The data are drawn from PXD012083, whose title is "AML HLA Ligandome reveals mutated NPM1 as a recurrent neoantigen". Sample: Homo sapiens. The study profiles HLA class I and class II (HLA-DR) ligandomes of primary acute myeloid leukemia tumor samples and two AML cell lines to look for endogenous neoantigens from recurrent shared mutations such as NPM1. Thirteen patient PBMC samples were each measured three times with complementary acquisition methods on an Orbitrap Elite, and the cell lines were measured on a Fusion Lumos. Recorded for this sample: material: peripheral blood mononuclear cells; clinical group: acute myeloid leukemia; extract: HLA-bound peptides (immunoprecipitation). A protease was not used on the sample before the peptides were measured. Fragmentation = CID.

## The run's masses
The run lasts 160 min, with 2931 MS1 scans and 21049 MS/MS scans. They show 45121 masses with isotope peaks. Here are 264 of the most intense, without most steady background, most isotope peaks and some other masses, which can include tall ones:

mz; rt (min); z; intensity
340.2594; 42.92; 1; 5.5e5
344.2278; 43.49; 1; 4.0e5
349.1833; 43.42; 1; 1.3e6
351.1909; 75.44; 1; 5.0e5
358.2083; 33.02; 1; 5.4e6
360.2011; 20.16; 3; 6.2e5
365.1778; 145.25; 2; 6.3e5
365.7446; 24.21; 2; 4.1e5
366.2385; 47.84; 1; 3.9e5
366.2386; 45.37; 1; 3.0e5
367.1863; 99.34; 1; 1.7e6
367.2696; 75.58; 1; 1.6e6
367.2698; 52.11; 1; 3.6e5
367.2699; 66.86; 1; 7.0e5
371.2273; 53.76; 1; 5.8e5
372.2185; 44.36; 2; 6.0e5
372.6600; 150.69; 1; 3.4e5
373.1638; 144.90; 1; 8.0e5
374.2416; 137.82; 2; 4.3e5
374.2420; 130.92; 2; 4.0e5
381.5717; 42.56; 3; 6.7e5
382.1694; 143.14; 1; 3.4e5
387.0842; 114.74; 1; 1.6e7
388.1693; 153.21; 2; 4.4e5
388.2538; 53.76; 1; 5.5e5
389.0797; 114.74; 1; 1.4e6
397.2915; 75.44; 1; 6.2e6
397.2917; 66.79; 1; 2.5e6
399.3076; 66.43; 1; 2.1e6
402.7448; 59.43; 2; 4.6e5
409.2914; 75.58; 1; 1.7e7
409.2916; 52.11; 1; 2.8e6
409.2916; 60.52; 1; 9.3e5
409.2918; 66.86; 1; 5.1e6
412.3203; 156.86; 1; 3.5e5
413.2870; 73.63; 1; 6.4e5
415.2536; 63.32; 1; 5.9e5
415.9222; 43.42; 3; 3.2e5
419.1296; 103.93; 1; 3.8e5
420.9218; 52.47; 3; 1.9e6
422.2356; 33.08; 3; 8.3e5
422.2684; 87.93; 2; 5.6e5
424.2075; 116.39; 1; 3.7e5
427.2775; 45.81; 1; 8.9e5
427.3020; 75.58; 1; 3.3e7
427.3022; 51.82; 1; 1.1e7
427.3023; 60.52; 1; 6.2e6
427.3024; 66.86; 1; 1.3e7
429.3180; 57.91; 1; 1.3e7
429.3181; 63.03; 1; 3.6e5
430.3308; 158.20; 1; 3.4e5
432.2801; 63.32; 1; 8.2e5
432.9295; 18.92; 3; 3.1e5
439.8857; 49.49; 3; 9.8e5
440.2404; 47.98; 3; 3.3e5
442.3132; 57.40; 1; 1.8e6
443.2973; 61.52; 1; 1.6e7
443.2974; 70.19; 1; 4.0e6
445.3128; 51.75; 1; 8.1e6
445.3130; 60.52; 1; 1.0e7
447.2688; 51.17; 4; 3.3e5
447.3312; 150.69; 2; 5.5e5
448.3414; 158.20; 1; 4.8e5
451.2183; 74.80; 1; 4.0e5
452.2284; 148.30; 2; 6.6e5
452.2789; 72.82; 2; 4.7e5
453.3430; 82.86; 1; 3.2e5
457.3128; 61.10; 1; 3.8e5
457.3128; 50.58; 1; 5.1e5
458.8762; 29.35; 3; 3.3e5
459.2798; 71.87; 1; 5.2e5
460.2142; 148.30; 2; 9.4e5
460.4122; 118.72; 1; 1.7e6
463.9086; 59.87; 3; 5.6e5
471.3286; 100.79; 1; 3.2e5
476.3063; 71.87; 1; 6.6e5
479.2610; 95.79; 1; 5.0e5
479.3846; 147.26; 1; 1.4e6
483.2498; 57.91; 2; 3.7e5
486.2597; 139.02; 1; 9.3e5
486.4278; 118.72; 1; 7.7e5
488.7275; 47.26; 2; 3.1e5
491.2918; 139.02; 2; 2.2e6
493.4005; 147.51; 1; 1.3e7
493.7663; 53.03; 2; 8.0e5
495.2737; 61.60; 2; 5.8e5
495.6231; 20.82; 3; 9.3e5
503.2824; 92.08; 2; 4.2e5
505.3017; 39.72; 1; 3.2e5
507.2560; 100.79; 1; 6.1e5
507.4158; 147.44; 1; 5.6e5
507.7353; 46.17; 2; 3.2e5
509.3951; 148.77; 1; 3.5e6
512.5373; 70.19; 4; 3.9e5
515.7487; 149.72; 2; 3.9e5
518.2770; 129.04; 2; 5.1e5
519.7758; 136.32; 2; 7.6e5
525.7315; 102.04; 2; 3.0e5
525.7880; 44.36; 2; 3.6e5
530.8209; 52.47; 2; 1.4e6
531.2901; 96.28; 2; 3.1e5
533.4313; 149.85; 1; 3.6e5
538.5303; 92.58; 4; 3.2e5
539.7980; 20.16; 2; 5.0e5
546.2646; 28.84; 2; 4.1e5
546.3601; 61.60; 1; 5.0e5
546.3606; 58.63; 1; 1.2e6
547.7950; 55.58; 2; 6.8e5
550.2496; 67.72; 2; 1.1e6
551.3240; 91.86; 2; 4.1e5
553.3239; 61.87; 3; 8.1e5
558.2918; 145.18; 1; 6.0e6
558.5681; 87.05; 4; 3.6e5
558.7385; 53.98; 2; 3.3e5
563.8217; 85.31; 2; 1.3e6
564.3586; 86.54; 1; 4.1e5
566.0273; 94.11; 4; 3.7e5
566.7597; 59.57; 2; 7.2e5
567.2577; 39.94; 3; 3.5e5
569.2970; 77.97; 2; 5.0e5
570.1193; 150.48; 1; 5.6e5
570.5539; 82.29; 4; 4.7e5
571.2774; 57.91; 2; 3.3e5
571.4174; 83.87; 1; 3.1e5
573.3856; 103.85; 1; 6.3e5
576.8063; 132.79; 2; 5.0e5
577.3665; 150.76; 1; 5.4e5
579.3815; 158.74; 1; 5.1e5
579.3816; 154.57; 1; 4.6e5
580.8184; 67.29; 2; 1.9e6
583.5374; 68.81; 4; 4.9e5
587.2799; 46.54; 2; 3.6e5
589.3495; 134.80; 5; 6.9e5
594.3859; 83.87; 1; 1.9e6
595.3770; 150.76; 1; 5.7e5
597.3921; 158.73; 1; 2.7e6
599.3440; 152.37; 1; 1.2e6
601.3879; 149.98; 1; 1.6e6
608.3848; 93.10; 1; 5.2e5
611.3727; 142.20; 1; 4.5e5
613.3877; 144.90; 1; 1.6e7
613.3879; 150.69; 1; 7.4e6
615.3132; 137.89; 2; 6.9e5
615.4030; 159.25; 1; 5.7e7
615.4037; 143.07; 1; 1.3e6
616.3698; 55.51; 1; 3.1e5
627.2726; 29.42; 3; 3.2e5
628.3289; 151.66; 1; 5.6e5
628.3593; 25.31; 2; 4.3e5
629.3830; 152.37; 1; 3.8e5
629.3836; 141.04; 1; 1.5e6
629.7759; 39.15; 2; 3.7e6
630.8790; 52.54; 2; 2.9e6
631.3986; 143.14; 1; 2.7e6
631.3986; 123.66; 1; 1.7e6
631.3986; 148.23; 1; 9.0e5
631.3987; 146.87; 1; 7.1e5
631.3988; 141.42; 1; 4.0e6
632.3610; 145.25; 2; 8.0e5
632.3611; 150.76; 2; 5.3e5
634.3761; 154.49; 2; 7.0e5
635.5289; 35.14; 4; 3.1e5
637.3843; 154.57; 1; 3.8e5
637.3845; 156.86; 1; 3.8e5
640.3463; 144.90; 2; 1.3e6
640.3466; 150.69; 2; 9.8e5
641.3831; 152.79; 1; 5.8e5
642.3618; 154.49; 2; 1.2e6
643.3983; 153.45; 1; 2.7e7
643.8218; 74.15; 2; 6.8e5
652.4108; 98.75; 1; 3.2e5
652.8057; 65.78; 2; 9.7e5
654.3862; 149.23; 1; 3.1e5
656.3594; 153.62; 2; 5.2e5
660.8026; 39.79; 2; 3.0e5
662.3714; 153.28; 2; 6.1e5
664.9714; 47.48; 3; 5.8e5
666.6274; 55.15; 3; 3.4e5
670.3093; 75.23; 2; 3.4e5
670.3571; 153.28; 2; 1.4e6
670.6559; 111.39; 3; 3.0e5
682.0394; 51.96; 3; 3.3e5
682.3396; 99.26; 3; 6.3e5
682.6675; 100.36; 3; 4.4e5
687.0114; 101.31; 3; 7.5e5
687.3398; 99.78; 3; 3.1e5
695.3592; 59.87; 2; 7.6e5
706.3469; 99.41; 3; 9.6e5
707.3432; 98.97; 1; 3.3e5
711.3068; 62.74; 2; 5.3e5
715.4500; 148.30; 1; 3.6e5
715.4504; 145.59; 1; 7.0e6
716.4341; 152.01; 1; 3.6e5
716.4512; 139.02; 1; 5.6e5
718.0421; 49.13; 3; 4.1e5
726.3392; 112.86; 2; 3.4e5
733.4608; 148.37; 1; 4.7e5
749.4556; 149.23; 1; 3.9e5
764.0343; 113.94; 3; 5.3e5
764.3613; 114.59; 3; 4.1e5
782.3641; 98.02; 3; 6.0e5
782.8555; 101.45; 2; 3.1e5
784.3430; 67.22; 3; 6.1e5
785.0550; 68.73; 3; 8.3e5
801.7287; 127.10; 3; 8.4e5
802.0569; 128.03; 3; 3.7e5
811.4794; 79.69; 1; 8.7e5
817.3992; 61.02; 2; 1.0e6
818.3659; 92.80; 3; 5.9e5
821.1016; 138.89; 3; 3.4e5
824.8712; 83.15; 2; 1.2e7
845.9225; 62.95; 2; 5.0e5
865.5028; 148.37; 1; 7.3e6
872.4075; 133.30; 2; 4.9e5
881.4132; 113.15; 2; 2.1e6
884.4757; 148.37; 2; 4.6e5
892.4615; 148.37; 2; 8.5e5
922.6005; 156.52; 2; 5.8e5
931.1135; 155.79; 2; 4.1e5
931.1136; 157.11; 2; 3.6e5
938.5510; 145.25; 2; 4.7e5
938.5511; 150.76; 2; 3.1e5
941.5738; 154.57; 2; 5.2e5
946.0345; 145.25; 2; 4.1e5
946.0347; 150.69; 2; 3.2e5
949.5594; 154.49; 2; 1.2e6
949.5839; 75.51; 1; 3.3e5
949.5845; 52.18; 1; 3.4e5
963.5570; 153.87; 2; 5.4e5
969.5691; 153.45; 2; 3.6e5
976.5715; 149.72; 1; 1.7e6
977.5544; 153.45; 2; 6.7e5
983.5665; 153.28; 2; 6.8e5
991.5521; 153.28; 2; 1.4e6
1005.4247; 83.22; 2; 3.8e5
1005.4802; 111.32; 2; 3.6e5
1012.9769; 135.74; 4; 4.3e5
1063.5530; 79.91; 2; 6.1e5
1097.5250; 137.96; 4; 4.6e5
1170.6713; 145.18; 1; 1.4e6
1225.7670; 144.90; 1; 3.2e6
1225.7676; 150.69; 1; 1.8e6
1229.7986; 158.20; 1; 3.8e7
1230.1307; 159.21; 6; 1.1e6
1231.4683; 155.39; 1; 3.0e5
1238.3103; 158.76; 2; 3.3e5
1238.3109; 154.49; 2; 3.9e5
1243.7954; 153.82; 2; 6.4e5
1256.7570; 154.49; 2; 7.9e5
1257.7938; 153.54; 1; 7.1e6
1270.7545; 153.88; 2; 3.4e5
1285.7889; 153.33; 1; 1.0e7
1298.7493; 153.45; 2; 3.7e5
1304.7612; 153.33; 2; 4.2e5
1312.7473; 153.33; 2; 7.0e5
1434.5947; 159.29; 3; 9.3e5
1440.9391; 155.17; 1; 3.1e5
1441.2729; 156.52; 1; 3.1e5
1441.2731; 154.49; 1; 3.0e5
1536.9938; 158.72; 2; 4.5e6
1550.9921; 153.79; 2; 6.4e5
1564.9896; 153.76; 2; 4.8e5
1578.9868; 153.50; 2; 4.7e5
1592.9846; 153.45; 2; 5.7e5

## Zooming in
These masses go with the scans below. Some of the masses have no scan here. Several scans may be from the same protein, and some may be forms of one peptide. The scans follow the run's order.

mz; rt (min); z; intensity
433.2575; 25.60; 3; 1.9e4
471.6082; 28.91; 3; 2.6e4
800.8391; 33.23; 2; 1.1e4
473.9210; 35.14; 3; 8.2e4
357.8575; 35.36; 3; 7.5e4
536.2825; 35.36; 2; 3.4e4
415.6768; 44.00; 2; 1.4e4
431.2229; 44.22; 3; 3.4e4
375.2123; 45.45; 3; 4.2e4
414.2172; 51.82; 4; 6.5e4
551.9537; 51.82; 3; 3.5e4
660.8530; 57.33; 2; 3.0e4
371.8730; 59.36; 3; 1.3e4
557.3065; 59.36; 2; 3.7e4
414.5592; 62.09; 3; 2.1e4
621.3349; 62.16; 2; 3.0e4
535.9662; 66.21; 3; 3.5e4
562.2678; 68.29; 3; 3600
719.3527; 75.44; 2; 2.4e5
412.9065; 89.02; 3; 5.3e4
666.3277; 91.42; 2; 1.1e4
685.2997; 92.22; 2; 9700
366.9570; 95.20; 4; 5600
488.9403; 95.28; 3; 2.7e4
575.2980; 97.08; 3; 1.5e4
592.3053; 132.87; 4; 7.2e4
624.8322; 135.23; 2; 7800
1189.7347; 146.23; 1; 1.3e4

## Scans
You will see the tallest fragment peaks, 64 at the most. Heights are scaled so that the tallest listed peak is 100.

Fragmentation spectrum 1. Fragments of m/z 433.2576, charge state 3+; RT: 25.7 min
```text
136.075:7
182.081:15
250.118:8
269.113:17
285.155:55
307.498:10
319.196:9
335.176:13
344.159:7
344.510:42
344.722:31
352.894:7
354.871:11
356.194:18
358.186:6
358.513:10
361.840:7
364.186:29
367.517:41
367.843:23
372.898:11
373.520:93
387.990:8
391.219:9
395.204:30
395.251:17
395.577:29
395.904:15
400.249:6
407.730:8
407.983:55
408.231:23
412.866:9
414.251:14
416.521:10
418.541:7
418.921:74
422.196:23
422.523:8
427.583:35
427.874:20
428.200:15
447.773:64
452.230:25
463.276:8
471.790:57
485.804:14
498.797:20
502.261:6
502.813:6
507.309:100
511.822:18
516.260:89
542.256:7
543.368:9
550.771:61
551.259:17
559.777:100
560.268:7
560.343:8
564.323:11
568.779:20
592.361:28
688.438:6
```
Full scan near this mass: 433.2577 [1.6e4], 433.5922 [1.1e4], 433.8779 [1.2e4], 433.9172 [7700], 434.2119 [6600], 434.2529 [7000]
Candidate: no reliable match

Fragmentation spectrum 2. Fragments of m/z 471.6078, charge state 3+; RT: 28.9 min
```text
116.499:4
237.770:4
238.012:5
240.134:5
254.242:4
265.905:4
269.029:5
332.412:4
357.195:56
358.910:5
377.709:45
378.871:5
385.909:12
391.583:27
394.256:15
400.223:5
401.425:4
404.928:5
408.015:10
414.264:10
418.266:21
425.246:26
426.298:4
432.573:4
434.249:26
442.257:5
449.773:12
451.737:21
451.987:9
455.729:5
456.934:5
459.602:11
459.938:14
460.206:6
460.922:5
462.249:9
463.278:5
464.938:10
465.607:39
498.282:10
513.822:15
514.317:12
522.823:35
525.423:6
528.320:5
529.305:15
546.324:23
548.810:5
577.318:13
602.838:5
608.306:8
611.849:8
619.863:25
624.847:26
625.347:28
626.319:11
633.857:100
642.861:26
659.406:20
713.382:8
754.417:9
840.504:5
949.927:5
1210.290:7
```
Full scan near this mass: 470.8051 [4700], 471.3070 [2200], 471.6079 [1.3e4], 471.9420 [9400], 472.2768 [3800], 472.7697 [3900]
Candidate: (-17.03)-QEKKEKIQTGLK [very high, 99%]
Peak assignments: 633.857 b11 2+ | 377.709 b6 2+ | 465.607 parent-H2O 3+ | 522.823 y9 2+ | 625.347 b11-NH3 2+ | 391.583 y10 3+ | 434.249 b7 2+ | 624.847 b11-H2O 2+ | 425.246 b7-H2O 2+ | 546.324 y5 | 418.266 y4 | 659.406 y6 | 529.305 y5-NH3 | 513.822 y9-H2O 2+ | 394.256 y7 2+ | 577.318 b10 2+ | 514.317 y9-NH3 2+ | 449.773 y8-H2O 2+ | 626.319 b5 | 498.282 b8 2+ | 754.417 b6 | 608.306 b5-H2O | 528.320 y5-H2O | 240.134 b4-H2O 2+ | 400.223 IQTG internal | 548.810 b9 2+

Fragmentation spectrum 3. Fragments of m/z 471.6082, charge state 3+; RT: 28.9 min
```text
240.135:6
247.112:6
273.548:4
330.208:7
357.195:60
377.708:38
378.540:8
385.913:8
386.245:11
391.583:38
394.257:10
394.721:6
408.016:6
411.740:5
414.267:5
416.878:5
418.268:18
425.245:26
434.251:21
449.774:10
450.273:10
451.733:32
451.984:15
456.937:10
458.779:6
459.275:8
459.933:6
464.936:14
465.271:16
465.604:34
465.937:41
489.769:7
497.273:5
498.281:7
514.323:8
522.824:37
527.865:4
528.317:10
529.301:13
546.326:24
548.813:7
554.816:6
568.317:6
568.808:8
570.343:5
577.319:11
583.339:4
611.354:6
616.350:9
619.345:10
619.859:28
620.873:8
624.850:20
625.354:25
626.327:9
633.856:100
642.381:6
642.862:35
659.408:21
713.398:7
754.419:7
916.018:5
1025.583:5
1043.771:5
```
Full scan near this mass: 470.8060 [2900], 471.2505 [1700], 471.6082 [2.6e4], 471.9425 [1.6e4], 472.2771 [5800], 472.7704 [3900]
Same precursor as scan 2 and at about the same time. Shared peaks include that scan's b10 2+, b11 2+, y4, y5, y6, y7 2+, y9 2+ and y10 3+.
Candidate: (-17.03)-QEKKEKIQTGLK [very high, 99%]
Peak assignments: 633.856 b11 2+ | 465.937 parent-NH3 3+ | 377.708 b6 2+ | 391.583 y10 3+ | 522.824 y9 2+ | 465.604 parent-H2O 3+ | 425.245 b7-H2O 2+ | 625.354 b11-NH3 2+ | 546.326 y5 | 659.408 y6 | 434.251 b7 2+ | 624.850 b11-H2O 2+ | 418.268 y4 | 529.301 y5-NH3 | 577.319 b10 2+ | 394.257 y7 2+ | 450.273 y8-H2O 2+ 13C | 449.774 y8-H2O 2+ | 528.317 y5-H2O | 626.327 b5 | 568.808 b10-NH3 2+ | 754.419 b6 | 548.813 b9 2+ | 330.208 y6 2+ | 498.281 b8 2+ | 489.769 b8-NH3 2+ | 458.779 y8 2+ | 240.135 b4-H2O 2+ | 642.381 y6-NH3 | 568.317 b10-H2O 2+ | 497.273 b4

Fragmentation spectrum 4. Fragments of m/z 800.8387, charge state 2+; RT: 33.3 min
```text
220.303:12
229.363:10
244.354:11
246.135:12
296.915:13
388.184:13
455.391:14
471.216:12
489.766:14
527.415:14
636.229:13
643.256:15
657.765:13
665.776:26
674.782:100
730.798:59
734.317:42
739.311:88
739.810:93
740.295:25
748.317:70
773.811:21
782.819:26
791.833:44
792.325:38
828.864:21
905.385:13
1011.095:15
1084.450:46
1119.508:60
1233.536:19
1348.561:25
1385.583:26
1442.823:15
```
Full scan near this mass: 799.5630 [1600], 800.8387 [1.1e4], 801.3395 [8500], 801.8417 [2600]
Candidate: SQATEGSKSNENDFS [very high, 98%]
Peak assignments: 674.782 b13 2+ | 739.810 b14-NH3 2+ | 739.311 b14-H2O 2+ | 748.317 b14 2+ | 1119.508 b11 | 1084.450 y10 | 791.833 parent-H2O 2+ | 792.325 parent-NH3 2+ | 1385.583 y13 | 665.776 b13-H2O 2+ | 1348.561 b13 | 1233.536 b12 | 657.765 y12 2+ | 388.184 b4

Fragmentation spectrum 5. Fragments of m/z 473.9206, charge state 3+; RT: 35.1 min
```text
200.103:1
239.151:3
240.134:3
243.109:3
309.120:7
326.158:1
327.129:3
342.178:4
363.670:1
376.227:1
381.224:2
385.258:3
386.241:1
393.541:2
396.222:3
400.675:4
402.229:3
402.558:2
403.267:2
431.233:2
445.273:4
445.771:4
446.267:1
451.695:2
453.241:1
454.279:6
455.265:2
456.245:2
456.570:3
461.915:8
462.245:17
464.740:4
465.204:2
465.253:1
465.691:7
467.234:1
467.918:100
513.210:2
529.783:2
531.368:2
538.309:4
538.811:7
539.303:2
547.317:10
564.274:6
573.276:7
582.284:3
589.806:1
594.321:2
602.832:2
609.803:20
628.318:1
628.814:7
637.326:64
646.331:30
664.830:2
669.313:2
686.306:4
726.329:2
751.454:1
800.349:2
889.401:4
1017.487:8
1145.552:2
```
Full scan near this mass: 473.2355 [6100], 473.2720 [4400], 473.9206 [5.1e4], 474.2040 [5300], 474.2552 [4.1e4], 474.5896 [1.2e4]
Candidate: (-17.03)-QSQWRGYKQKK [very high, 99%]
Peak assignments: 467.918 parent-H2O 3+ | 637.326 b10 2+ | 547.317 y8 2+ | 1017.487 b8 | 309.120 b3-H2O | 628.814 b10-NH3 2+ | 573.276 b9 2+ | 538.811 y8-NH3 2+ | 564.274 b9-H2O 2+ | 454.279 y7 2+ | 445.771 y7-NH3 2+ | 889.401 b7 | 327.129 b3 | 385.258 y3-H2O | 1145.552 b9 | 531.368 y4 | 726.329 b6 | 669.313 b5 | 403.267 y3 | 602.832 y9-NH3 2+ | 513.210 b4 | 376.227 y6 2+ | 363.670 b6 2+ | 386.241 y3-NH3 | 751.454 y6 | 326.158 b5-H2O 2+ | 628.318 b10-H2O 2+

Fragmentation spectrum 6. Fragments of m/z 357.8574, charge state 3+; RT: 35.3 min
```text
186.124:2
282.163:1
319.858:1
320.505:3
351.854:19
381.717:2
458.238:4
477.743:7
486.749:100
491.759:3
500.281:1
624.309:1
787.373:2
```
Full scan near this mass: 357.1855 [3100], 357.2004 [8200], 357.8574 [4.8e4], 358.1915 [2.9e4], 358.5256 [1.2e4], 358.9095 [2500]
Candidate: VGKYGTRYGA [very high, 99%]
Peak assignments: 486.749 y9 2+ | 351.854 parent-H2O 3+ | 477.743 y9-H2O 2+ | 458.238 y8 2+ | 491.759 b9 2+ | 186.124 GK internal | 787.373 y7 | 381.717 b7 2+ | 624.309 y6

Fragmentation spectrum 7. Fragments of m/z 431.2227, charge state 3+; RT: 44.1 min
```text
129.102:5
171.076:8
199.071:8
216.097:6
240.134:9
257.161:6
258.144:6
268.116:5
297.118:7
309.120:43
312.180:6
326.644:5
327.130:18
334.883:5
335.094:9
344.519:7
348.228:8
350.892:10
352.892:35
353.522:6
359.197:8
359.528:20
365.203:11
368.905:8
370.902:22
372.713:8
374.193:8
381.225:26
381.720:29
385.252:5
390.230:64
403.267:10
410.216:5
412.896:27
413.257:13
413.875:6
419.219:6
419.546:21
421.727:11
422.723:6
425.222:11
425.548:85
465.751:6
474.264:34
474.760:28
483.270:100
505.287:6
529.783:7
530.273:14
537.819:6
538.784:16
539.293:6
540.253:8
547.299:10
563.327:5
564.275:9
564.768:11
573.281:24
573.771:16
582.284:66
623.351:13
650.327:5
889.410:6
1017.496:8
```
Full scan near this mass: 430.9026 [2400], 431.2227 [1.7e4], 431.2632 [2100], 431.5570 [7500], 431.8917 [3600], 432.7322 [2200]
Compared with scan 5, the neutral mass is about 128.09 Da lighter. The peaks in common include that scan's b3, b8 and b9 2+. Shifted by that mass, divided by the ion's charge: that scan's y4 to 403.267 (y3 here), y6 to 623.351 (y5 here), y6 2+ to 312.180 (y5 2+ here), y7 2+ to 390.230 (y6 2+ here), y8 2+ to 483.270 (y7 2+ here).
Candidate: (-17.03)-QSQWRGYKQK [very high, 99%]
Peak assignments: 483.270 y7 2+ | 425.548 parent-NH3 3+ | 390.230 y6 2+ | 309.120 b3-H2O | 381.720 y6-NH3 2+ | 474.760 y7-NH3 2+ | 573.281 b9 2+ | 327.130 b3 | 538.784 y8-NH3 2+ | 623.351 y5 | 564.768 b9-NH3 2+ | 365.203 y8 3+ | 425.222 parent-H2O 3+ | 547.299 y8 2+ | 403.267 y3 | 564.275 b9-H2O 2+ | 199.071 b2 | 1017.496 b8 | 171.076 a2 | 312.180 y5 2+ | 216.097 SQ internal | 257.161 y2-H2O | 258.144 y2-NH3 | 505.287 RGYK internal | 129.102 y1-H2O | 326.644 b5-NH3 2+

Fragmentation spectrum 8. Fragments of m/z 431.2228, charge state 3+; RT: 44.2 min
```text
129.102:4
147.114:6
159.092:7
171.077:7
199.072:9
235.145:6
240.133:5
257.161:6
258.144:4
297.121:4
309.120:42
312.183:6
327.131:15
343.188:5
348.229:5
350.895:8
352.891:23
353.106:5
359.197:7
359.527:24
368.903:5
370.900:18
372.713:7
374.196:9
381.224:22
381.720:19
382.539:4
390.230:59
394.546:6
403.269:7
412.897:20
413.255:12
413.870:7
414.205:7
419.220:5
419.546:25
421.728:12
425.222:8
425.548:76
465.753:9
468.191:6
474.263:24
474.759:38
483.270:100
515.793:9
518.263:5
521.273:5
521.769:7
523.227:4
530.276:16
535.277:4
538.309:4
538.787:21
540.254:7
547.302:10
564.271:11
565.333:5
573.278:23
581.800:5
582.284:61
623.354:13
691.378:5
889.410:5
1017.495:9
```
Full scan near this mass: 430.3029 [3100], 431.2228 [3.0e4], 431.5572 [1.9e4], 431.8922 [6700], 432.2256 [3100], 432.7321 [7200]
The same precursor as scan 7 and at about the same time. Shared peaks include scan 7's b8, b9 2+, y3, y5, y5 2+, y6 2+, y7 2+ and y8 2+.
Candidate: (-17.03)-QSQWRGYKQK [very high, 99%]
Peak assignments: 483.270 y7 2+ | 425.548 parent-NH3 3+ | 390.230 y6 2+ | 309.120 b3-H2O | 474.759 y7-NH3 2+ | 573.278 b9 2+ | 538.787 y8-NH3 2+ | 381.720 y6-NH3 2+ | 327.131 b3 | 623.354 y5 | 564.271 b9-H2O 2+ | 547.302 y8 2+ | 1017.495 b8 | 199.072 b2 | 425.222 parent-H2O 3+ | 171.077 a2 | 159.092 W immonium | 403.269 y3 | 257.161 y2-H2O | 312.183 y5 2+ | 147.114 y1 | 889.410 b7 | 343.188 WR internal | 258.144 y2-NH3 | 129.102 y1-H2O

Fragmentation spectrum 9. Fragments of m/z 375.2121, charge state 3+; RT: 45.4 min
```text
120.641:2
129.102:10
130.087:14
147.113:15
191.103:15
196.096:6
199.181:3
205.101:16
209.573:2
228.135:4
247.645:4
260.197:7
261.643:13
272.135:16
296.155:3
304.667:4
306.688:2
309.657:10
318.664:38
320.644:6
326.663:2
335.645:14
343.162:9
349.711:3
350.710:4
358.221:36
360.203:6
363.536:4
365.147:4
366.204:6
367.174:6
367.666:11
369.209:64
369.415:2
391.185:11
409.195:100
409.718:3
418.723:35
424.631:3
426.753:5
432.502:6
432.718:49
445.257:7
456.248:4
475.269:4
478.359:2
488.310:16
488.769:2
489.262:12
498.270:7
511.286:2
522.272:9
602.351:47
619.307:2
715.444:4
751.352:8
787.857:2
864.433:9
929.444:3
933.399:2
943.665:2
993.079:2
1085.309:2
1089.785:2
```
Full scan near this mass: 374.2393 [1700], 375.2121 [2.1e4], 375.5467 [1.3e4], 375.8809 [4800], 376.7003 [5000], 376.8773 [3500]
Candidate: RDHINDIIK [very high, 99%]
Peak assignments: 409.195 b3 | 369.209 parent-H2O 3+ | 432.718 b7 2+ | 602.351 y5 | 318.664 b5 2+ | 358.221 y6 2+ | 272.135 b2 | 205.101 b3 2+ | 488.310 y4 | 147.113 y1 | 130.087 y1-NH3 | 261.643 b4 2+ | 489.262 b8 2+ | 391.185 b3-H2O | 367.666 b6-NH3 2+ | 129.102 y1-H2O | 309.657 b5-H2O 2+ | 864.433 b7 | 343.162 IND internal | 751.352 b6 | 260.197 y2 | 367.174 b6-H2O 2+ | 196.096 b3-H2O 2+ | 426.753 y7 2+ | 456.248 INDI internal | 228.135 IN internal | 349.711 y6-NH3 2+

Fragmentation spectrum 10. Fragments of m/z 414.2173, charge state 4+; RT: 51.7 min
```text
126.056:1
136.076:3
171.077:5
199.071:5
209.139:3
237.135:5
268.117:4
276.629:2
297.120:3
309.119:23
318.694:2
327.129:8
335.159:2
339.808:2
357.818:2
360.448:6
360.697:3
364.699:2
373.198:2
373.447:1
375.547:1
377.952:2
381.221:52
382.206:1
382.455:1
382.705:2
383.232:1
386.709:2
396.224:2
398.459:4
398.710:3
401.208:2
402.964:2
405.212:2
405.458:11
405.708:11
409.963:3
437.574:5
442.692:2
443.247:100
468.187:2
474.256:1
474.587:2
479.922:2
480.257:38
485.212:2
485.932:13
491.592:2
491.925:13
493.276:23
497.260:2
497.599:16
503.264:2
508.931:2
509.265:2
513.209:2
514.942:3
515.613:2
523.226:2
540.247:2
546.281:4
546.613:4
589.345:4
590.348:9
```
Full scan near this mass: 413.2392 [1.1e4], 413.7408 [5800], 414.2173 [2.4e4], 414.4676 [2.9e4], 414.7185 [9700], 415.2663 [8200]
Compared with scan 5, this peptide measures about 234.10 Da heavier. Shared peaks include that scan's b3 and b4. Shifted by that mass, divided by the ion's charge: that scan's y6 2+ to 493.276 (y8 2+ here).
Candidate: (-17.03)-QSQWRGYKQKKAY [very high, 99%]
Peak assignments: 443.247 y10 3+ | 309.119 b3-H2O | 493.276 y8 2+ | 485.932 y11 3+ | 327.129 b3 | 199.071 b2 | 171.077 a2 | 136.076 Y immonium | 409.963 parent-NH3 4+ | 514.942 y12 3+ | 364.699 y11 4+ | 491.592 b12 3+ | 485.212 a4 | 513.209 b4 | 335.159 b5 2+ | 383.232 y6 2+

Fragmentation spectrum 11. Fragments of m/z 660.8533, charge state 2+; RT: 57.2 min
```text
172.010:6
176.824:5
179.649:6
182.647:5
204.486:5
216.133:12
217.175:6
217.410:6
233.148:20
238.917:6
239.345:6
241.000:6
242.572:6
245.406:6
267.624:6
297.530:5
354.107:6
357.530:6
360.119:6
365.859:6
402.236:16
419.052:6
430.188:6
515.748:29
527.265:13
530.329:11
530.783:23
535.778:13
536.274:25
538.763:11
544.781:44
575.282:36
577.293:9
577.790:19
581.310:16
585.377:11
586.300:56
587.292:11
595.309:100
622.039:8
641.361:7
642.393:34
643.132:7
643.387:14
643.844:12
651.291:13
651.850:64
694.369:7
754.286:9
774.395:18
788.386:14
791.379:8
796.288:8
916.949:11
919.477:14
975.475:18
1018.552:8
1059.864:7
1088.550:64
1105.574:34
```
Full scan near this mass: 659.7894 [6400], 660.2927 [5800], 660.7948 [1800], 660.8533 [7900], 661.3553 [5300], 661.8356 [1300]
Candidate: SKSVKEDSNLTL [very high, 99%]
Peak assignments: 595.309 b11 2+ | 1088.550 b10 | 651.850 parent-H2O 2+ | 586.300 b11-H2O 2+ | 544.781 b10 2+ | 1105.574 y10 | 536.274 b10-NH3 2+ | 233.148 y2 | 774.395 b7 | 975.475 b9 | 402.236 b4 | 919.477 y8 | 535.778 b10-H2O 2+ | 216.133 b2 | 530.329 b5 | 1018.552 y9 | 791.379 y7 | 641.361 b6-H2O

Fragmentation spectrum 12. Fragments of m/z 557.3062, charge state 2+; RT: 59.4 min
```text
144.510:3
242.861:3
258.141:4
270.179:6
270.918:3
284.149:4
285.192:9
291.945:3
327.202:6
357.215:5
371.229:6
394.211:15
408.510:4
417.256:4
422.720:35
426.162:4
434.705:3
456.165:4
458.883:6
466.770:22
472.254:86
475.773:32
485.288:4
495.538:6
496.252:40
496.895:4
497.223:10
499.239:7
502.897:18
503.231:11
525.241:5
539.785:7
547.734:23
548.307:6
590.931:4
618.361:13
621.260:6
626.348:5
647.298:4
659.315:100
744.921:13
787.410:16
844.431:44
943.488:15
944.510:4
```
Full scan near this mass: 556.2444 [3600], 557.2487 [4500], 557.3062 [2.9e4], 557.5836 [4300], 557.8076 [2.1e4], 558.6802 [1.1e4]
Candidate: GIVGKYGTRY [very high, 99%]
Peak assignments: 659.315 y5 | 472.254 y8 2+ | 844.431 y7 | 496.252 y4 | 422.720 y7 2+ | 466.770 b9 2+ | 787.410 y6 | 394.211 y6 2+ | 618.361 b6 | 285.192 VGK internal | 548.307 parent-H2O 2+ | 270.179 b3 | 327.202 b4

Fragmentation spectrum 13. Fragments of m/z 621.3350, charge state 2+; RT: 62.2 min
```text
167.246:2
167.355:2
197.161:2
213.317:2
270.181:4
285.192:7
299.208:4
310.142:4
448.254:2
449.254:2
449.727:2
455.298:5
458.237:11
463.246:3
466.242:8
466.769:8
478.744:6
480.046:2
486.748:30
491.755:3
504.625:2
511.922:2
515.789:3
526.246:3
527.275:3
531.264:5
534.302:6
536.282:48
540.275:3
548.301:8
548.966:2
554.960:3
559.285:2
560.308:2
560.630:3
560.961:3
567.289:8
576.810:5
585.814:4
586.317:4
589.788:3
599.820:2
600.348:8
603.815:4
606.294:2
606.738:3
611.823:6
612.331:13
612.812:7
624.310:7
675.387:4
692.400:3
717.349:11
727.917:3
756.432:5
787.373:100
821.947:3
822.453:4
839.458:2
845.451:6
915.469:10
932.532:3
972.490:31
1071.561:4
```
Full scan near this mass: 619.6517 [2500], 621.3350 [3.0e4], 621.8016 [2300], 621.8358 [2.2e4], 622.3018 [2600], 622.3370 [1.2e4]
Compared with scan 12, the neutral mass is about 128.06 Da heavier. Recurring here: that scan's b3 and b9 2+. Moved by the same mass, divided by the ion's charge: that scan's y4 to 624.310 (y6 here), y5 to 787.373 (y7 here), y6 to 915.469 (y8 here), y6 2+ to 458.237 (y8 2+ here), y7 to 972.490 (y9 here).
Candidate: GIVGKYGTRYGA [very high, 99%]
Peak assignments: 787.373 y7 | 536.282 y10 2+ | 972.490 y9 | 486.748 y9 2+ | 612.331 parent-H2O 2+ | 458.237 y8 2+ | 915.469 y8 | 600.348 b6-H2O | 548.301 b10 2+ | 466.769 b9 2+ | 567.289 y5 | 466.242 y4 | 624.310 y6 | 285.192 VGK internal | 455.298 b5 | 576.810 b11 2+ | 1071.561 y10 | 675.387 b7 | 310.142 y3 | 270.181 b3 | 932.532 b9 | 527.275 y10-H2O 2+ | 606.294 y6-H2O | 448.254 VGKY internal | 449.727 y8-NH3 2+

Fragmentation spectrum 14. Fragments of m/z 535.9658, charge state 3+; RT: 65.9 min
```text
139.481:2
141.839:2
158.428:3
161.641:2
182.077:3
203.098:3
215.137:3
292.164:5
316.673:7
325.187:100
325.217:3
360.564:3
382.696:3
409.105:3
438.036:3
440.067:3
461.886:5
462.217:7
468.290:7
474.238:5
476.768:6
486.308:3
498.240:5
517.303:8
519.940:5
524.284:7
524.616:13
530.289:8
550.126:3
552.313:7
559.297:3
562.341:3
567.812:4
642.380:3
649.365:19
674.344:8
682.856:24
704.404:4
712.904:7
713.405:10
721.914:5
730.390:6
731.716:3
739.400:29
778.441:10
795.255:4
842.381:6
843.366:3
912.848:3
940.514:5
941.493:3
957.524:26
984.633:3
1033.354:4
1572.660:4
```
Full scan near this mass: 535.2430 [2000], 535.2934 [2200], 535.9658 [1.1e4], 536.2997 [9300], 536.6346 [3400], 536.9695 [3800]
Candidate: KLTELGTVDPKNKY [very high, 99%]
Peak assignments: 325.187 y5 2+ | 739.400 y13 2+ | 957.524 b9 | 682.856 y12 2+ | 649.365 y5 | 713.405 b13 2+ 13C | 530.289 parent-NH3 3+ | 674.344 y12-NH3 2+ | 468.290 PKNK internal | 712.904 b13 2+ | 552.313 y4 | 316.673 y5-NH3 2+ | 730.390 y13-H2O 2+ | 292.164 y2-H2O | 474.238 y8-NH3 2+ | 704.404 b13-NH3 2+ | 567.812 y10 2+ | 559.297 y10-NH3 2+ | 642.380 b6 | 382.696 y6 2+ | 215.137 LT internal

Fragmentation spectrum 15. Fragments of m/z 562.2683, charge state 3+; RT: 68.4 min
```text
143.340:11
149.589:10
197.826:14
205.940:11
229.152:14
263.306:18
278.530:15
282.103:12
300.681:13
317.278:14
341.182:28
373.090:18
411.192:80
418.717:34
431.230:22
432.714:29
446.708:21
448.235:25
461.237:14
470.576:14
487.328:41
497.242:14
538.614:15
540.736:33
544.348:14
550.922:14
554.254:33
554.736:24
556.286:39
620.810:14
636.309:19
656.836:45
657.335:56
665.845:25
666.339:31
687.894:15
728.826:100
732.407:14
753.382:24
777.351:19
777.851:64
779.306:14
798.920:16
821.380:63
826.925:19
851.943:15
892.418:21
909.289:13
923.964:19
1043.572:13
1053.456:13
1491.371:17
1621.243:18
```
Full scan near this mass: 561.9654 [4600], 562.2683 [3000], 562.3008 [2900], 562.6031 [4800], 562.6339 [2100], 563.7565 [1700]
Candidate: LDHQDAIAPEHNDPI [high, 90%]
Peak assignments: 728.826 b13 2+ | 411.192 y7 2+ | 777.851 y14-NH3 2+ | 821.380 y7 | 432.714 b8 2+ | 446.708 y8 2+ | 892.418 y8 | 777.351 b14 2+ | 229.152 y2

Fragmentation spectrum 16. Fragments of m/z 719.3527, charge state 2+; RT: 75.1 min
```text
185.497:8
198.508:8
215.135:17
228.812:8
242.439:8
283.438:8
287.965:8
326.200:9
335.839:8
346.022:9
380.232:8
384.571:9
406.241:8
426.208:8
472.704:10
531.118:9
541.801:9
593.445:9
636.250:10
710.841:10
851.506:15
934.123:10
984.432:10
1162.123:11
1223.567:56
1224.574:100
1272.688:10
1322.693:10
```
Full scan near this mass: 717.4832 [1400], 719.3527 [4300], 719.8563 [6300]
Candidate: no confident match

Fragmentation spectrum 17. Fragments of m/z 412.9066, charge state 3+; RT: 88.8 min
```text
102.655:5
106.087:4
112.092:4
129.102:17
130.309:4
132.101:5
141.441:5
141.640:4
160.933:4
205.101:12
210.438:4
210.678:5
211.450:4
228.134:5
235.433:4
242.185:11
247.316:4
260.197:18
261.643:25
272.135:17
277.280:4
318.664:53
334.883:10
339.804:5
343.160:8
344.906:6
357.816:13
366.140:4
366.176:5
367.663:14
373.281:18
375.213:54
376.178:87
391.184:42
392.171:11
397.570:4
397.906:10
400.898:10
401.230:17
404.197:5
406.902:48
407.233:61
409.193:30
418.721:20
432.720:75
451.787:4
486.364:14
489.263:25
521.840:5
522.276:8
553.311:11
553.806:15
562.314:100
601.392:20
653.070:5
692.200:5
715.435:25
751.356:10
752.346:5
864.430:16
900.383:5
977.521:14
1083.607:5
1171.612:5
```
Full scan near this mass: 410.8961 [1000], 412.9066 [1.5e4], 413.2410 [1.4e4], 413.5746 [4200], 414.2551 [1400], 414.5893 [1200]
Compared with scan 9, this peptide measures about 113.08 Da heavier. The peaks in common include scan 9's b3, b3 2+, b4 2+, b5 2+, b6, b7, b7 2+ and b8 2+. Moved by the same mass: scan 9's y1 to 260.197 (y2 here), y2 to 373.281 (y3 here), y4 to 601.392 (y5 here), y5 to 715.435 (y6 here).
Candidate: RDHINDIIKI [very high, 99%]
Peak assignments: 376.178 b6 2+ | 432.720 b7 2+ | 407.233 parent-NH3 3+ | 318.664 b5 2+ | 406.902 parent-H2O 3+ | 391.184 b3-H2O | 409.193 b3 | 261.643 b4 2+ | 489.263 b8 2+ | 715.435 y6 | 601.392 y5 | 373.281 y3 | 260.197 y2 | 272.135 b2 | 864.430 b7 | 367.663 b6-NH3 2+ | 977.521 b8 | 486.364 y4 | 205.101 b3 2+ | 242.185 y2-H2O | 392.171 b3-NH3 | 553.311 b9 2+ | 751.356 b6 | 522.276 b4 | 343.160 IND internal | 132.101 y1 | 366.176 DHI internal | 228.134 IN internal

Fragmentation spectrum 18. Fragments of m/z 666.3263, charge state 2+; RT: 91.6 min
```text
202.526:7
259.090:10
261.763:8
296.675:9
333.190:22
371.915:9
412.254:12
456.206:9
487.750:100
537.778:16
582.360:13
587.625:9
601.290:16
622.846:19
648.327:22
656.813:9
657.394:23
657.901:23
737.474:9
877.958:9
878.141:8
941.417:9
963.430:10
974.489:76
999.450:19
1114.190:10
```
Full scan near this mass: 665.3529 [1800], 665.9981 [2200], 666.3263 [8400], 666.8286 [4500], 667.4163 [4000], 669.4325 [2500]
Candidate: EEVPTQESVKW [high, 85%]; or something else [very low, 15%]
Peak assignments: 487.750 y8 2+ | 974.489 y8 | 333.190 y2 | 648.327 y5 | 999.450 b9 | 259.090 b2 | 456.206 PTQE internal

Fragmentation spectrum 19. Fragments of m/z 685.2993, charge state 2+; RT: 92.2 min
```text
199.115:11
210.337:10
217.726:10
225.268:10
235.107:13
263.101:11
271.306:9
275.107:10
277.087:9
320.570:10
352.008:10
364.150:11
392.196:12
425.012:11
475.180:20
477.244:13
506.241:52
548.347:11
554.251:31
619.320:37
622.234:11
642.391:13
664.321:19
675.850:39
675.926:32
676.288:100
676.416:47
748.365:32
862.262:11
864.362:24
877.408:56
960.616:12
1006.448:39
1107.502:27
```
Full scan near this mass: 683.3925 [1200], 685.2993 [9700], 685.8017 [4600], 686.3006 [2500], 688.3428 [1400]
Candidate: DFTEEEINNMK [very high, 99%]
Peak assignments: 676.288 parent-H2O 2+ | 877.408 y7 | 506.241 y4 | 1006.448 y8 | 619.320 y5 | 748.365 y6 | 554.251 y9 2+ | 1107.502 y9 | 864.362 b7 | 475.180 b4-H2O | 235.107 a2 | 392.196 y3 | 622.234 b5 | 364.150 b3 | 263.101 b2

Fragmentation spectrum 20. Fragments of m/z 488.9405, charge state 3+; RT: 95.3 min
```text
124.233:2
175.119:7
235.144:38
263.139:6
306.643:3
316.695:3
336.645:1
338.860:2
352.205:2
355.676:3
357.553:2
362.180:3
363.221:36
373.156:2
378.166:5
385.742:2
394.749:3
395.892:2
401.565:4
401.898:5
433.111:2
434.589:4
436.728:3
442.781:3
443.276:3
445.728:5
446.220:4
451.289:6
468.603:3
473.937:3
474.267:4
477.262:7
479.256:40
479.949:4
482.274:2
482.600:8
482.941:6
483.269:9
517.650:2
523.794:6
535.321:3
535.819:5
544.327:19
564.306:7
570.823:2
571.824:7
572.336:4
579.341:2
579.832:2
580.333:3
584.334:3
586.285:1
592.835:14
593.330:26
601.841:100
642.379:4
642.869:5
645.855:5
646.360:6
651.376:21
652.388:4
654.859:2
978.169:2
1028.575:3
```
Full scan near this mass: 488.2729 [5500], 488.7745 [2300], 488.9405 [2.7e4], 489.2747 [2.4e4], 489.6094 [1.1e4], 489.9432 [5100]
Candidate: YVDWIRSTLRR [very high, 99%]
Peak assignments: 601.841 y9 2+ | 235.144 a2 | 363.221 y8 3+ | 593.330 y9-NH3 2+ | 651.376 y10 2+ | 544.327 y8 2+ | 592.835 y9-H2O 2+ | 483.269 parent-NH3 3+ | 175.119 y1 | 263.139 b2 | 451.289 y7 2+ | 646.360 b10 2+ 13C | 482.941 parent-H2O 3+ | 378.166 b3 | 645.855 b10 2+ | 401.898 y9 3+ 13C | 642.869 y10-NH3 2+ | 535.819 y8-NH3 2+ | 401.565 y9 3+ | 434.589 y10 3+ | 394.749 y6 2+ | 535.321 y8-H2O 2+ | 316.695 y5 2+ | 385.742 y6-H2O 2+

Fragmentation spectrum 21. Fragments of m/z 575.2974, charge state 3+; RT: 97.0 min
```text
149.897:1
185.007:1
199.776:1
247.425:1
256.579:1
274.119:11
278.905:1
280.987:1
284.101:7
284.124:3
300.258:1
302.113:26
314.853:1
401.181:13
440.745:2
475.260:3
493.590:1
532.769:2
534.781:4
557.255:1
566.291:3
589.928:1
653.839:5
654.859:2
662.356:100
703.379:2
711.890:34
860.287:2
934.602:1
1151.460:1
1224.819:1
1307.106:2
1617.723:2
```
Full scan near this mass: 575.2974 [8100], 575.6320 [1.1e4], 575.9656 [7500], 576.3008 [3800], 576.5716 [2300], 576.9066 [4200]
Candidate: WDVPNLETLHQMLK [low, 60%]; or something else [low, 40%]
Peak assignments: 662.356 y11 2+ | 711.890 y12 2+ | 302.113 b2 | 401.181 b3 | 274.119 a2 | 284.101 b2-H2O | 653.839 y11-NH3 2+ | 703.379 y12-NH3 2+

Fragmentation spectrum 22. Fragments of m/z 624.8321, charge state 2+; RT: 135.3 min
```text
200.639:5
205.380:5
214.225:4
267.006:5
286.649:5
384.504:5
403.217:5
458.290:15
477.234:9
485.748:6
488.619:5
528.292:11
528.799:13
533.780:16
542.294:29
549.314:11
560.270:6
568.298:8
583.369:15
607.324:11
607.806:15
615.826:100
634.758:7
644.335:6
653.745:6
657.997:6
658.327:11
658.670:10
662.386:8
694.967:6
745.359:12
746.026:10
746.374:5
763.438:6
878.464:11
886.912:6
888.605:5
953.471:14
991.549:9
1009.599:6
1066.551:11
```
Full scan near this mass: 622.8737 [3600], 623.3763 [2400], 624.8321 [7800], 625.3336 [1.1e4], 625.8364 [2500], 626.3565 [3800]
Candidate: QELDTLRNLF [very high, 99%]
Peak assignments: 615.826 parent-H2O 2+ | 542.294 b9 2+ | 533.780 b9-NH3 2+ | 953.471 b8-NH3 | 878.464 y7 | 549.314 y4 | 1066.551 b9-NH3 | 991.549 y8 | 477.234 b8-NH3 2+ | 662.386 y5 | 763.438 y6 | 485.748 b8 2+

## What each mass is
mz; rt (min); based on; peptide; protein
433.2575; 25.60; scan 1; unlabelled; -
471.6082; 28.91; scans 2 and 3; (-17.03)-QEKKEKIQTGLK; IQGAP1
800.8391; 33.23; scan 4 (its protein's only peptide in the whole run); SQATEGSKSNENDFS; THUMPD1 (rests on one peptide)
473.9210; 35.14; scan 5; (-17.03)-QSQWRGYKQKK; IQGAP1
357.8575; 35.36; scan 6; VGKYGTRYGA; RPL37A
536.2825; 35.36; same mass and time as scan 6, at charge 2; VGKYGTRYGA; RPL37A
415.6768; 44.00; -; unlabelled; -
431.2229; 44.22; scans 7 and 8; (-17.03)-QSQWRGYKQK; IQGAP1
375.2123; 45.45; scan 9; RDHINDIIK; IQGAP1
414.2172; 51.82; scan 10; (-17.03)-QSQWRGYKQKKAY; IQGAP1
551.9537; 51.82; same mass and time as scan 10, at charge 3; (-17.03)-QSQWRGYKQKKAY; IQGAP1
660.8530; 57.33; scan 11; SKSVKEDSNLTL; IQGAP1
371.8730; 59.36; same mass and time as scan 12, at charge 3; GIVGKYGTRY; RPL37A
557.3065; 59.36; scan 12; GIVGKYGTRY; RPL37A
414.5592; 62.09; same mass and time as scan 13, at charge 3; GIVGKYGTRYGA; RPL37A
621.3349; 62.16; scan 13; GIVGKYGTRYGA; RPL37A
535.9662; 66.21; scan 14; KLTELGTVDPKNKY; IQGAP1
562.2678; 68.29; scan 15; LDHQDAIAPEHNDPI; IQGAP1
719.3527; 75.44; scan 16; unlabelled; -
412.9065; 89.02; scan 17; RDHINDIIKI; IQGAP1
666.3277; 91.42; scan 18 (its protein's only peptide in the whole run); EEVPTQESVKW; VPS13A (rests on one peptide)
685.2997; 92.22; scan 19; DFTEEEINNMK; IQGAP1
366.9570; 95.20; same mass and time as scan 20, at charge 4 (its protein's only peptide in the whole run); YVDWIRSTLRR; PRTN3 (rests on one peptide)
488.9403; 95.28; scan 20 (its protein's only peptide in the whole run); YVDWIRSTLRR; PRTN3 (rests on one peptide)
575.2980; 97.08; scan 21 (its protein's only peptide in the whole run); WDVPNLETLHQMLK (uncertain); KIFC2, if the peptide is right (rests on one peptide)
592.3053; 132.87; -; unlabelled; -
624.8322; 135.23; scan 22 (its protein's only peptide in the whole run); QELDTLRNLF; CEBPE (rests on one peptide)
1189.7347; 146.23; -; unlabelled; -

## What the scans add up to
- Scans 2, 3, 5, 7, 8, 9, 10, 11, 14, 15, 17 and 19: 10 peptides of Ras GTPase-activating-like protein IQGAP1 (IQGAP1, P46940). These scans cover residues 176-186, 783-795, 833-842, 1310-1324 and 1441-1478 of its 1657 residues.
- Scans 6, 12 and 13: 3 peptides of Large ribosomal subunit protein eL43 (RPL37A, P61513). These scans cover residues 9-20 of its 92 residues.